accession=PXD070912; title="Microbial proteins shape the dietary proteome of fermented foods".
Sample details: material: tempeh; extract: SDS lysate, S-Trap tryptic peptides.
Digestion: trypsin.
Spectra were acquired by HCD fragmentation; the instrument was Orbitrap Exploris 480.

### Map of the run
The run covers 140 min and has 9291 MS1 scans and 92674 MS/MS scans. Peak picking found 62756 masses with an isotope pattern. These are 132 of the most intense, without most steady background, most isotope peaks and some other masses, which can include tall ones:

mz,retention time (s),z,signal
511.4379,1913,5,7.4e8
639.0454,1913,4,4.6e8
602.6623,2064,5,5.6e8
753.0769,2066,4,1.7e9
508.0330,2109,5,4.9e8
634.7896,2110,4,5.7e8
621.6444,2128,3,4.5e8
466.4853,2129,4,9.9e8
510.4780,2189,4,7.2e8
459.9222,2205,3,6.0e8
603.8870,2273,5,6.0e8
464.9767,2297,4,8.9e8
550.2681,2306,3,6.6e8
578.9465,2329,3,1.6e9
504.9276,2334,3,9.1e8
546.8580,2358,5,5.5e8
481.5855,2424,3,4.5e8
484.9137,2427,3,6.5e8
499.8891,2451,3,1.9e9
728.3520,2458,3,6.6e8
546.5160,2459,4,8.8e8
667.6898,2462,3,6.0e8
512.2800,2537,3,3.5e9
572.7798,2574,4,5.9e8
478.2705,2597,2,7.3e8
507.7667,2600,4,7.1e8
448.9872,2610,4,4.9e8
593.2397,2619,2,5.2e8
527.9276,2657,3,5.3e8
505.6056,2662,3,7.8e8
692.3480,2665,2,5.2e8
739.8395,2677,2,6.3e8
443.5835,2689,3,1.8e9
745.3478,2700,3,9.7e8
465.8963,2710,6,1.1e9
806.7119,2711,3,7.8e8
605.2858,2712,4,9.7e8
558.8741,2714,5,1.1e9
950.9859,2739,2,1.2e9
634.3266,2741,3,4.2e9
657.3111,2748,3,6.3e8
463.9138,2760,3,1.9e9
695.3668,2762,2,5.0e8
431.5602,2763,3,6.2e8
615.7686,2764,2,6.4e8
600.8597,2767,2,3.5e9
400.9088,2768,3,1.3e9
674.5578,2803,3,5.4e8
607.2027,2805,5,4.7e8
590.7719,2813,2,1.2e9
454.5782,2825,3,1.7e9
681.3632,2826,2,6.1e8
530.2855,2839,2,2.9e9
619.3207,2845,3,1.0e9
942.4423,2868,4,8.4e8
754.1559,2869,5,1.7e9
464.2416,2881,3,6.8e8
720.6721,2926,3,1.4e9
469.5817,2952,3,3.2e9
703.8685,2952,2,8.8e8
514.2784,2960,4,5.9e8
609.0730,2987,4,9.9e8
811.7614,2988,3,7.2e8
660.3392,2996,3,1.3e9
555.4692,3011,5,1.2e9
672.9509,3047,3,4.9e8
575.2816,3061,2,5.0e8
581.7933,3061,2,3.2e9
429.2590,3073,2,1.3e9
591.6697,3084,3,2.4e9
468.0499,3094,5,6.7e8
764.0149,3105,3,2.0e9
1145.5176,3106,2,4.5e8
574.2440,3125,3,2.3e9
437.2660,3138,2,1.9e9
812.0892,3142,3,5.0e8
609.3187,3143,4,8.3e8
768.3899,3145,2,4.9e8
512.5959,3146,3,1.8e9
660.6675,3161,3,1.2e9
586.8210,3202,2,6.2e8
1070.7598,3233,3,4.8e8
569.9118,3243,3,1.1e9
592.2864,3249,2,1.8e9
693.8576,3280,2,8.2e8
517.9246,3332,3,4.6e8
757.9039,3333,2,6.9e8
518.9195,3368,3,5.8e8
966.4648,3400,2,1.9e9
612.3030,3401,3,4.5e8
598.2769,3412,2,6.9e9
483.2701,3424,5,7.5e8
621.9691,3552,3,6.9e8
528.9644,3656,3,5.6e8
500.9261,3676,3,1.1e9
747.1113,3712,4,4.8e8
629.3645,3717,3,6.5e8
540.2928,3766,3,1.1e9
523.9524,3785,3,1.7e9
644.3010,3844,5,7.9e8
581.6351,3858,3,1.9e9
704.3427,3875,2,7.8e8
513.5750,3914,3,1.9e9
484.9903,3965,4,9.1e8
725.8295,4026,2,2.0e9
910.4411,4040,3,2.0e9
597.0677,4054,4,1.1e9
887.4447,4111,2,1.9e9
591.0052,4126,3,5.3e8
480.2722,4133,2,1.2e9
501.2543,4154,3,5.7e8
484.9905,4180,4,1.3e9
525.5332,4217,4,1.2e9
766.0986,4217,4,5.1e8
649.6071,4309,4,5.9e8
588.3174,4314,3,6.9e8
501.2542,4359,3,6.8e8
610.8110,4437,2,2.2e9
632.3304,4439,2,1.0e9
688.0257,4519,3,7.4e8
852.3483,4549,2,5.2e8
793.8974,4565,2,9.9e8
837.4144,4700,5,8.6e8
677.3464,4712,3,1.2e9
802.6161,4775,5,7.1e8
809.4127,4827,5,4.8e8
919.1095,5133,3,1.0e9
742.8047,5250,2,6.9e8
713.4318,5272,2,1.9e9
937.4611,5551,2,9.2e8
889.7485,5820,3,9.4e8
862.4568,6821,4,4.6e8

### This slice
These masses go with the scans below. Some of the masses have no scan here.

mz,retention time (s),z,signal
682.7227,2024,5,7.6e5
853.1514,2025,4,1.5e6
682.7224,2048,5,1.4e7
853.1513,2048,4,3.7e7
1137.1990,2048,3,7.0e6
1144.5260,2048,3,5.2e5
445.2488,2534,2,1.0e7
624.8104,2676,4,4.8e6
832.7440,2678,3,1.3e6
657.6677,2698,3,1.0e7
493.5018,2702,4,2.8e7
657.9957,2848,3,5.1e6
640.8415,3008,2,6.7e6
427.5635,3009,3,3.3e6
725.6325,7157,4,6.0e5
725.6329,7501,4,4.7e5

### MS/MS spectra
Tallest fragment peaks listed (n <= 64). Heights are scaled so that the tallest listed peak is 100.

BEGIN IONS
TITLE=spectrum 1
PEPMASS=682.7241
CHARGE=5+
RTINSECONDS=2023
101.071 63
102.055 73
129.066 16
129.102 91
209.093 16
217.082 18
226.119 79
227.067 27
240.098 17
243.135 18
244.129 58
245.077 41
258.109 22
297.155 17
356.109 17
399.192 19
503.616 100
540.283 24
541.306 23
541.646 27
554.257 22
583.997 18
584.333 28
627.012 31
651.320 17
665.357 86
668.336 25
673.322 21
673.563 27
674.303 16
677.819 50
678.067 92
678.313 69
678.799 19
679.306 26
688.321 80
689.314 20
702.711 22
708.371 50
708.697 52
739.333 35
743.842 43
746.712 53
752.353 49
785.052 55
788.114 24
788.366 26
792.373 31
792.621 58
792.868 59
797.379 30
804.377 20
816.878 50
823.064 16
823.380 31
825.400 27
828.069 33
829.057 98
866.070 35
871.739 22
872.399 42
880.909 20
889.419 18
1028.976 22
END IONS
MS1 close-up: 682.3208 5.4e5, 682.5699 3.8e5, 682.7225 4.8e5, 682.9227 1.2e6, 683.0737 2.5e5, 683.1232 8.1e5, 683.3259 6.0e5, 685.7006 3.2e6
Peaks accounted for:
  101.071 imm. Q
  102.055 imm. E
  226.119 b2-H2O
  243.135 y2-H2O
  244.129 b2
  297.155 int. PAQ
  399.192 b7^2+
  540.283 b5
  554.257 int. PAQQE
  651.320 b6-NH3
  668.336 b6
  679.306 precursor-NH3^5+
  688.321 y12^2+
  743.842 y13-NH3^2+
  752.353 y13^2+
  797.379 b7
  816.878 y14^2+
  825.400 b15^2+
  829.057 y22^3+
  871.739 y23^3+
  872.399 y15-NH3^2+
  880.909 y15^2+
  889.419 b16^2+
  1028.976 y18^2+
Possible sequences:
  DKPAQQEQGQDKPAQQEQGQDEQEKGKDEL (0.90)

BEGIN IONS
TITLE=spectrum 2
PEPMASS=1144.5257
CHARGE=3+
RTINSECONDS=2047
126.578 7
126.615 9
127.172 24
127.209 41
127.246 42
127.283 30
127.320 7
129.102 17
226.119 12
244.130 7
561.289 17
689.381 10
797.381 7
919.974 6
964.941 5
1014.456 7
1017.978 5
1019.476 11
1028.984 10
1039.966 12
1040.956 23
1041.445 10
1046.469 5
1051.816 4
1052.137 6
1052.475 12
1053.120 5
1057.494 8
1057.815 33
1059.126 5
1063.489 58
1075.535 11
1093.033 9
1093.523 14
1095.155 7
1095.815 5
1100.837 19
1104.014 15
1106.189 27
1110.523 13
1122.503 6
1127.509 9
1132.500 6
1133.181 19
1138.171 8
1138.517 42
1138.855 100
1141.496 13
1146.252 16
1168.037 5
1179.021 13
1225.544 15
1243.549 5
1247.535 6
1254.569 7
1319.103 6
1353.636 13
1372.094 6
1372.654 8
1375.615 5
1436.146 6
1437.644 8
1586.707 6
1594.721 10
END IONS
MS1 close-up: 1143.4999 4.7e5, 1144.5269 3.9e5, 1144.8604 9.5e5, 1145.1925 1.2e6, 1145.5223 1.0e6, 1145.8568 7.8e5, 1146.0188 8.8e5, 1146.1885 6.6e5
Peaks accounted for:
  226.119 b2-H2O
  244.130 b2
  561.289 y5
  689.381 y6
  797.381 b7
  964.941 b17^2+
  1039.966 y18^2+
  1063.489 y28^3+
  1075.535 y9
  1104.014 y19^2+
  1106.189 y29^3+
  1110.523 b10
  1138.517 precursor-H2O^3+
  1138.855 precursor-NH3^3+
  1179.021 b21^2+
  1225.544 b11
  1243.549 b22^2+
  1353.636 b12
  1372.094 b24^2+
  1436.146 b25^2+
  1437.644 y25-H2O^2+
  1594.721 y28^2+
Possible sequences:
  DKPAQQEQGQDKPAQQEQGQDEQEKGKDEL with a sodium ion in place of a proton (+21.982 Da) (unlocalised) (0.40)

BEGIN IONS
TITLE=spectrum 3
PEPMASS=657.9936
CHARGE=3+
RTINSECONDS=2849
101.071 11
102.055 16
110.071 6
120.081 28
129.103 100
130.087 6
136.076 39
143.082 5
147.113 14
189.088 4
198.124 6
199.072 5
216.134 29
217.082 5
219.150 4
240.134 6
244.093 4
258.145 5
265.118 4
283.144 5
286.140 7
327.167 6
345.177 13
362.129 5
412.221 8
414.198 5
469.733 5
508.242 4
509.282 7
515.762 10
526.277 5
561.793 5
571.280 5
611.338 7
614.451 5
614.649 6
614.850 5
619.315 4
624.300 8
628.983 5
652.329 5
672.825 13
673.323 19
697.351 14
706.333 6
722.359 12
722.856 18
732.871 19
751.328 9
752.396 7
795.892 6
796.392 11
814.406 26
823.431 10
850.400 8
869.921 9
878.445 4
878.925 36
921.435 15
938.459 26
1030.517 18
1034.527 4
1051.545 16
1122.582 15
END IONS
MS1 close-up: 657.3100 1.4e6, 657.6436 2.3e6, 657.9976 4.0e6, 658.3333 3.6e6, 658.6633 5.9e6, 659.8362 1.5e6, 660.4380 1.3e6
Peaks accounted for:
  101.071 imm. Q
  102.055 imm. E
  129.103 y1-H2O
  130.087 y1-NH3
  136.076 imm. Y
  147.113 y1
  198.124 b2-H2O
  216.134 b2
  244.093 int. AGD
  258.145 y2-NH3
  286.140 int. DVA
  327.167 b3-H2O
  345.177 b3
  412.221 y7^2+
  469.733 y8^2+
  508.242 b4
  526.277 y9^2+
  561.793 y10^2+
  624.300 y5
  628.983 y17^3+
  697.351 y13^2+
  732.871 y14^2+
  751.328 b7
  752.396 y6
  814.406 y15^2+
  823.431 y7
  850.400 b8
  869.921 y16-H2O^2+
  878.925 y16^2+
  921.435 b9
  938.459 y8
  1034.527 b10
  1051.545 y9
  1122.582 y10
Possible sequences:
  SKEYAGDVALN(deam)AKDYAQK (0.99)

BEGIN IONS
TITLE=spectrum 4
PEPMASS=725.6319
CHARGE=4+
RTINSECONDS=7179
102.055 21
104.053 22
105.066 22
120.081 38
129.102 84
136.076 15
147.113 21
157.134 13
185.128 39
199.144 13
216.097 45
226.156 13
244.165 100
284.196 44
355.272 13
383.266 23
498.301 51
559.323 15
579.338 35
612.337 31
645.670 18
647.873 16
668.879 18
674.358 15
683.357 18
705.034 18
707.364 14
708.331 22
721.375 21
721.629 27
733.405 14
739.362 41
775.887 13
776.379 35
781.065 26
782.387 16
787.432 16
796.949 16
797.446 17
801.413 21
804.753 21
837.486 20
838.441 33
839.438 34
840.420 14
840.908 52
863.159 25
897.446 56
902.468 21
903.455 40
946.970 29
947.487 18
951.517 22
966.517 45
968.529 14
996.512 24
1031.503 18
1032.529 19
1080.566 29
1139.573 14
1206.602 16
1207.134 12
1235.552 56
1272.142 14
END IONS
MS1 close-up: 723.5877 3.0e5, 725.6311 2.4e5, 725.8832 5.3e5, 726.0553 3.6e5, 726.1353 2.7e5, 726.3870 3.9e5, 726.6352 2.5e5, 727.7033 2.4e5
Peaks accounted for:
  102.055 imm. E
  104.053 imm. M
  120.081 imm. F
  129.102 y1-H2O
  147.113 y1
  226.156 y2-H2O
  244.165 y2
  498.301 b4
  559.323 y5
  612.337 b10^2+
  668.879 b11^2+
  674.358 y6
  705.034 b18^3+
  707.364 b6-NH3
  721.375 precursor-NH3^4+
  721.629 precursor-NH3^4+ M+1
  781.065 b20^3+
  782.387 y14^2+
  787.432 y7
  796.949 b14^2+
  797.446 b14^2+ M+1
  801.413 y21^3+
  804.753 b21^3+
  837.486 b7
  902.468 y8
  903.455 y16^2+
  966.517 b8
  1031.503 y9
  1206.602 b21^2+
  1272.142 b22^2+
Possible sequences:
  LRIDPELEKEIGAKFEEDLDAMLPK (0.99)

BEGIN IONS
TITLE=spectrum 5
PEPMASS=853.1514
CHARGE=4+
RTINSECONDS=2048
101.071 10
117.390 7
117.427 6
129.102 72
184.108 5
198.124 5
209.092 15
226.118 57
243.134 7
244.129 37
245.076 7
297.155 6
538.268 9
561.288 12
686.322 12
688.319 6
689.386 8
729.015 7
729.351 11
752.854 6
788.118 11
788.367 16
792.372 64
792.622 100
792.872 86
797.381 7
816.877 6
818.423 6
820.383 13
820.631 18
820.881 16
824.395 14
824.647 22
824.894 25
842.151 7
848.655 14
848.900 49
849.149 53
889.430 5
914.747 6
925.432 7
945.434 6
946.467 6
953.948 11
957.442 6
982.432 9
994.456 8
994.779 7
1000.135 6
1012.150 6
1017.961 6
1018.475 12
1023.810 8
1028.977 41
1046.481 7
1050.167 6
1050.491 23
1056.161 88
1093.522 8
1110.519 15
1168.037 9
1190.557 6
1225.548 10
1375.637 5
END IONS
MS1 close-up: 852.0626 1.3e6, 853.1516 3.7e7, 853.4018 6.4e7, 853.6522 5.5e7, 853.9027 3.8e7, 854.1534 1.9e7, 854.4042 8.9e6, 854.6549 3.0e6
The same neutral mass as scan 1, at another charge and at about the same time. Shared peaks include scan 1's b2, b7, b16^2+, y12^2+, y14^2+ and y18^2+.
Peaks accounted for:
  101.071 imm. Q
  226.118 b2-H2O
  243.134 y2-H2O
  244.129 b2
  245.076 int. DE
  297.155 int. PAQ
  538.268 y9^2+
  561.288 y5
  686.322 y18^3+
  688.319 y12^2+
  689.386 y6
  729.015 y19^3+
  729.351 y19^3+ M+1
  752.854 b14-NH3^2+
  792.372 y28^4+
  792.622 y28^4+ M+1
  792.872 y28^4+ M+2
  797.381 b7
  816.877 y14^2+
  818.423 y7
  824.395 y29^4+
  824.647 y29^4+ M+1
  824.894 y29^4+ M+2
  848.655 precursor-H2O^4+
  848.900 precursor-NH3^4+
  849.149 precursor-NH3^4+ M+1
  889.430 b16^2+
  914.747 y24^3+
  925.432 b8
  945.434 b17-NH3^2+
  953.948 b17^2+
  957.442 y25^3+
  1000.135 y26^3+
  1012.150 b27^3+
  1017.961 b18^2+
  1023.810 y27^3+
  1028.977 y18^2+
  1046.481 b19^2+
  1050.491 b28^3+
  1056.161 y28^3+
  1110.519 b10
  1168.037 b21^2+
  1190.557 y10
  1225.548 b11
  1375.637 y12
Possible sequences:
  DKPAQQEQGQDKPAQQEQGQDEQEKGKDEL (0.99)

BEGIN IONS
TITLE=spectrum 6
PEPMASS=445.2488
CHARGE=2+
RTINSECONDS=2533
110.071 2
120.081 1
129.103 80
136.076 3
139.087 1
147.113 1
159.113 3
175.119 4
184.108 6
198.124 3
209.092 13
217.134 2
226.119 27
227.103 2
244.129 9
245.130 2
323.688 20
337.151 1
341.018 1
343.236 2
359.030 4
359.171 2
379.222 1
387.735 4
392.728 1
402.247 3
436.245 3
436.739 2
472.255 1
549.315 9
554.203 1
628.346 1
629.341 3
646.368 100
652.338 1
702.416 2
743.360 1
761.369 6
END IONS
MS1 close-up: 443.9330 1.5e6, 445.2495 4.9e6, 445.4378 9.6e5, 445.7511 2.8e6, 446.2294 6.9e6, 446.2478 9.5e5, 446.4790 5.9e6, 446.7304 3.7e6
Peaks accounted for:
  120.081 imm. F
  175.119 y1
  217.134 int. PF-CO
  226.119 b2-H2O
  227.103 b2-NH3
  244.129 b2
  245.130 int. PF
  323.688 y5^2+
  359.171 int. PFN
  379.222 y6-NH3^2+
  387.735 y6^2+
  402.247 y3
  436.245 precursor-H2O^2+
  436.739 precursor-NH3^2+
  472.255 int. PFNL
  549.315 y4
  629.341 y5-NH3
  646.368 y5
Possible sequences:
  DKPFNLR (0.99)

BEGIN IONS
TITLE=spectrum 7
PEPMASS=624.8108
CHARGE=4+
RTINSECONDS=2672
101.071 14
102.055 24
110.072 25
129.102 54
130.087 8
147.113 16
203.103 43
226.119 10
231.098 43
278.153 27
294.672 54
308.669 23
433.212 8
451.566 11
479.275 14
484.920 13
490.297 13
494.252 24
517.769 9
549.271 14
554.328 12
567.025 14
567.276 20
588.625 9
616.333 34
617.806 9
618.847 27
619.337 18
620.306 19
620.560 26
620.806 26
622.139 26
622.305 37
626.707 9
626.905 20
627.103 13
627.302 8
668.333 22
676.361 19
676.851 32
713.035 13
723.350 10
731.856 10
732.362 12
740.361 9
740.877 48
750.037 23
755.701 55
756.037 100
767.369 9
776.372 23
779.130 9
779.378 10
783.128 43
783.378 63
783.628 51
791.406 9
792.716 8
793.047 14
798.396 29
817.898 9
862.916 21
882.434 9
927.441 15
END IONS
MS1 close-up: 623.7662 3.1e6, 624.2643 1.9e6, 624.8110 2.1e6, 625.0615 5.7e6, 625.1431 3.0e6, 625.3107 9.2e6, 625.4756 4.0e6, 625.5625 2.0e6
Peaks accounted for:
  102.055 imm. E
  129.102 y1-H2O
  130.087 y1-NH3
  147.113 y1
  203.103 a2
  231.098 b2
  278.153 y2
  517.769 y10^2+
  549.271 y5
  617.806 y12^2+
  620.306 precursor-H2O^4+
  620.560 precursor-H2O^4+ M+1
  620.806 precursor-H2O^4+ M+2
  668.333 y13^2+
  713.035 y20^3+
  731.856 b13^2+
  732.362 b13^2+ M+1
  740.361 b21^3+
  767.369 b14^2+
  776.372 y15^2+
  791.406 y7
  817.898 b15^2+
Possible sequences:
  TEETKEKVSETAEATANKAAEMK (0.99)

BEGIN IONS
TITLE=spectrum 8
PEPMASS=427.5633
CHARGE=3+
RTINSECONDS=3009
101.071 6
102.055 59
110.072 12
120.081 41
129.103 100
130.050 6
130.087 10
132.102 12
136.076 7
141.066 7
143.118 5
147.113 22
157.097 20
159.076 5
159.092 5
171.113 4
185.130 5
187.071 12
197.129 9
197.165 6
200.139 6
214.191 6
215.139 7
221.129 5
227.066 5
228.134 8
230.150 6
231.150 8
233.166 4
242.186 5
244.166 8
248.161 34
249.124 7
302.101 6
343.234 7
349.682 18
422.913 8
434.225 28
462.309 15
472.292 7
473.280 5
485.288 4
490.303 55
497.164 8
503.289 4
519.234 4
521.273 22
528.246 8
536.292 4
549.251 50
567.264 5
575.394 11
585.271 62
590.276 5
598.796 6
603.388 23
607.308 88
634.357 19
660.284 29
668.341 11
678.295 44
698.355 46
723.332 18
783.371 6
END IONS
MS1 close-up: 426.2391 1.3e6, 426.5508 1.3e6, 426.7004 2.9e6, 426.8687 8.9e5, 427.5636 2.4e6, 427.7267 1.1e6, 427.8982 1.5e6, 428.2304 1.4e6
Peaks accounted for:
  102.055 imm. E
  120.081 imm. F
  129.103 y1-H2O
  130.087 y1-NH3
  147.113 y1
  214.191 a2
  230.150 y2-H2O
  242.186 b2
  248.161 y2
  302.101 int. EDG
  343.234 b3
  434.225 y4
  462.309 a4
  472.292 b4-H2O
  473.280 b4-NH3
  490.303 b4
  549.251 y5
  575.394 a5
  603.388 b5
  660.284 y6-H2O
  678.295 y6
Possible sequences:
  KITFLEDGETK (0.99)

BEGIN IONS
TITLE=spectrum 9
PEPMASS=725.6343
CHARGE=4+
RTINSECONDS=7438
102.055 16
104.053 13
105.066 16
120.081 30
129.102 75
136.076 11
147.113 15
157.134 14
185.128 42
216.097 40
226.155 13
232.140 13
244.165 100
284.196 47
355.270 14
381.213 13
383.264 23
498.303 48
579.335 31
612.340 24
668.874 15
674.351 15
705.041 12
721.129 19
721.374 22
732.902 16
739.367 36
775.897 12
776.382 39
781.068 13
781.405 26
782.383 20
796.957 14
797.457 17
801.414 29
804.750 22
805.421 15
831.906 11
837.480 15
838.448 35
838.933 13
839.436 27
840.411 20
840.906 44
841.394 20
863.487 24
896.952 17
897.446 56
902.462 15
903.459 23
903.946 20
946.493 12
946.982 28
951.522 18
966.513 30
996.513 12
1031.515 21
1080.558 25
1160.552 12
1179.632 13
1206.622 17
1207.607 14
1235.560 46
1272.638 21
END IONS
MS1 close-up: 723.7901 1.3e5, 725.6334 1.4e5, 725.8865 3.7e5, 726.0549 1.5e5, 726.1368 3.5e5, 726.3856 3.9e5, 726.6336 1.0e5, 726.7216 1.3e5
The same precursor as scan 4, but 4 min later. Shared peaks include scan 4's y1, y2, y6, y8, y9, y14^2+, y16^2+ and y21^3+.
Peaks accounted for:
  102.055 imm. E
  104.053 imm. M
  120.081 imm. F
  129.102 y1-H2O
  147.113 y1
  226.155 y2-H2O
  244.165 y2
  498.303 b4
  612.340 b10^2+
  668.874 b11^2+
  674.351 y6
  705.041 b18^3+
  721.129 precursor-H2O^4+
  721.374 precursor-NH3^4+
  732.902 b13^2+
  781.068 b20^3+
  781.405 b20^3+ M+1
  782.383 y14^2+
  796.957 b14^2+
  797.457 b14^2+ M+1
  801.414 y21^3+
  804.750 b21^3+
  837.480 b7
  838.933 y15^2+
  902.462 y8
  903.459 y16^2+
  966.513 b8
  1031.515 y9
  1160.552 y10
  1206.622 b21^2+
Possible sequences:
  LRIDPELEKEIGAKFEEDLDAMLPK (0.99)

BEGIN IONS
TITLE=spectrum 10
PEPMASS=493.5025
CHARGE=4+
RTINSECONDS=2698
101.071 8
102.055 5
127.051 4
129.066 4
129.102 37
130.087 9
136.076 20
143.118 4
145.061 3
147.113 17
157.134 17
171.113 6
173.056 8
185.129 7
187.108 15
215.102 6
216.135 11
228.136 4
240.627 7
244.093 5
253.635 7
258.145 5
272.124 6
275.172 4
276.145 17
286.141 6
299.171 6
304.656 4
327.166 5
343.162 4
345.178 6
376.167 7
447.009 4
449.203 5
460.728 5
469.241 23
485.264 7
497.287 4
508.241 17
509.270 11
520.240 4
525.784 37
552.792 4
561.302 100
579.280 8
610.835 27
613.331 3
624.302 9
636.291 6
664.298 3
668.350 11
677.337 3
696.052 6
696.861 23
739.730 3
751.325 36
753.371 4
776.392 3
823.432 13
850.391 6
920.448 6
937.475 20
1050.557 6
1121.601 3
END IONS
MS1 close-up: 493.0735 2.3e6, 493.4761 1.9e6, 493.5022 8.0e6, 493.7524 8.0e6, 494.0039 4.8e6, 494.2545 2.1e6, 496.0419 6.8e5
Compared with scan 3, the neutral mass is about 0.98 Da lighter. The peaks in common include that scan's b2, b3, b4, b7, b8, y1, y5 and y7. Moved by the same mass, divided by the ion's charge: that scan's y8 to 937.475, y8^2+ to 469.241, y9 to 1050.557, y9^2+ to 525.784, y10 to 1121.601.
Peaks accounted for:
  101.071 imm. Q
  102.055 imm. E
  129.066 int. AG
  129.102 y1-H2O
  130.087 y1-NH3
  136.076 imm. Y
  143.118 int. VA-CO
  145.061 int. GD-CO
  147.113 y1
  157.134 int. AL-CO
  171.113 int. VA
  173.056 int. GD
  185.129 int. AL
  187.108 int. DV-CO
  215.102 int. DV
  216.135 b2
  228.136 int. LN
  244.093 int. AGD
  258.145 y2-NH3
  272.124 int. GDV
  275.172 y2
  286.141 int. DVA
  299.171 int. ALN
  327.166 b3-H2O
  343.162 int. AGDV
  345.178 b3
  376.167 b7^2+
  460.728 y8-NH3^2+
  469.241 y8^2+
  508.241 b4
  509.270 y4
  525.784 y9^2+
  552.792 y10-NH3^2+
  561.302 y10^2+
  579.280 b5
  610.835 y11^2+
  624.302 y5
  668.350 y12^2+
  696.861 y13^2+
  751.325 b7
  823.432 y7
  850.391 b8
  920.448 y8-NH3
  937.475 y8
  1050.557 y9
  1121.601 y10
Possible sequences:
  SKEYAGDVALNAKDYAQK (0.99)

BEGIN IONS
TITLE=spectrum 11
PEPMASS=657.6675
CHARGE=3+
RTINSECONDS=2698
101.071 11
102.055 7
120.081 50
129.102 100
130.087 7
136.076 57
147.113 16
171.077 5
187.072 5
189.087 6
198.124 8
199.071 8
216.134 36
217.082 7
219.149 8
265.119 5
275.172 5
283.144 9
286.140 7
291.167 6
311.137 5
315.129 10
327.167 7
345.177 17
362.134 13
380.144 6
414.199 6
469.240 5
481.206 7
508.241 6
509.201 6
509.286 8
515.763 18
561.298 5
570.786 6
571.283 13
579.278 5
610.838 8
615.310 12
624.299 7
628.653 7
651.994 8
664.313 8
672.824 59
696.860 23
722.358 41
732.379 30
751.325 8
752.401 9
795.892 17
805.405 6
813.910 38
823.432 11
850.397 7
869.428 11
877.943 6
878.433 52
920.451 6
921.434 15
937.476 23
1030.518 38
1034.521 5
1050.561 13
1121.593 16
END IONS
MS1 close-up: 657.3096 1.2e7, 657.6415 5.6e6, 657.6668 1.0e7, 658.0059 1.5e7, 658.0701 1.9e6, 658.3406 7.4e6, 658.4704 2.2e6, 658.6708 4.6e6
The same neutral mass as scan 10, at another charge and at about the same time. The peaks in common include that scan's y7, y8, y8^2+, y9, y10, y10^2+, y11^2+ and y13^2+.
Peaks accounted for:
  101.071 imm. Q
  102.055 imm. E
  129.102 y1-H2O
  130.087 y1-NH3
  136.076 imm. Y
  147.113 y1
  198.124 b2-H2O
  216.134 b2
  275.172 y2
  286.140 int. DVA
  327.167 b3-H2O
  345.177 b3
  469.240 y8^2+
  508.241 b4
  561.298 y10^2+
  579.278 b5
  610.838 y11^2+
  624.299 y5
  628.653 y17^3+
  651.994 precursor-NH3^3+
  696.860 y13^2+
  732.379 y14^2+
  751.325 b7
  752.401 y6
  813.910 y15^2+
  823.432 y7
  850.397 b8
  869.428 y16-H2O^2+
  878.433 y16^2+
  920.451 y8-NH3
  921.434 b9
  937.476 y8
  1034.521 b10
  1050.561 y9
  1121.593 y10
Possible sequences:
  SKEYAGDVALNAKDYAQK (0.99)
Another precursor seems to contribute: ESYFVDAQPQQKEEGSK/3 at m/z 657.31, with b2 217.082, y3 291.167, b3 380.144, y7 805.405, y9 1030.518

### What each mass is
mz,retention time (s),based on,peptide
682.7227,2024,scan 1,DKPAQQEQGQDKPAQQEQGQDEQEKGKDEL
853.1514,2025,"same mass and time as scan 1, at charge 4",DKPAQQEQGQDKPAQQEQGQDEQEKGKDEL
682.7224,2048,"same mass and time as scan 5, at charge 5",DKPAQQEQGQDKPAQQEQGQDEQEKGKDEL
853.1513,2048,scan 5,DKPAQQEQGQDKPAQQEQGQDEQEKGKDEL
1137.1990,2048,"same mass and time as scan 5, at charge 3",DKPAQQEQGQDKPAQQEQGQDEQEKGKDEL
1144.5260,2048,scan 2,"DKPAQQEQGQDKPAQQEQGQDEQEKGKDEL and a sodium ion in place of a proton (+21.982 Da), position not fixed by the fragments (only a guess)"
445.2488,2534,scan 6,DKPFNLR
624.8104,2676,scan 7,TEETKEKVSETAEATANKAAEMK
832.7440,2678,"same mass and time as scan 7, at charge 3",TEETKEKVSETAEATANKAAEMK
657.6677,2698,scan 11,SKEYAGDVALNAKDYAQK
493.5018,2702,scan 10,SKEYAGDVALNAKDYAQK
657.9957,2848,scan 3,SKEYAGDVALN(deam)AKDYAQK
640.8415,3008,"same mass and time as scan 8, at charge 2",KITFLEDGETK
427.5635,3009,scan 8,KITFLEDGETK
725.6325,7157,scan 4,LRIDPELEKEIGAKFEEDLDAMLPK
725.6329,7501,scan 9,LRIDPELEKEIGAKFEEDLDAMLPK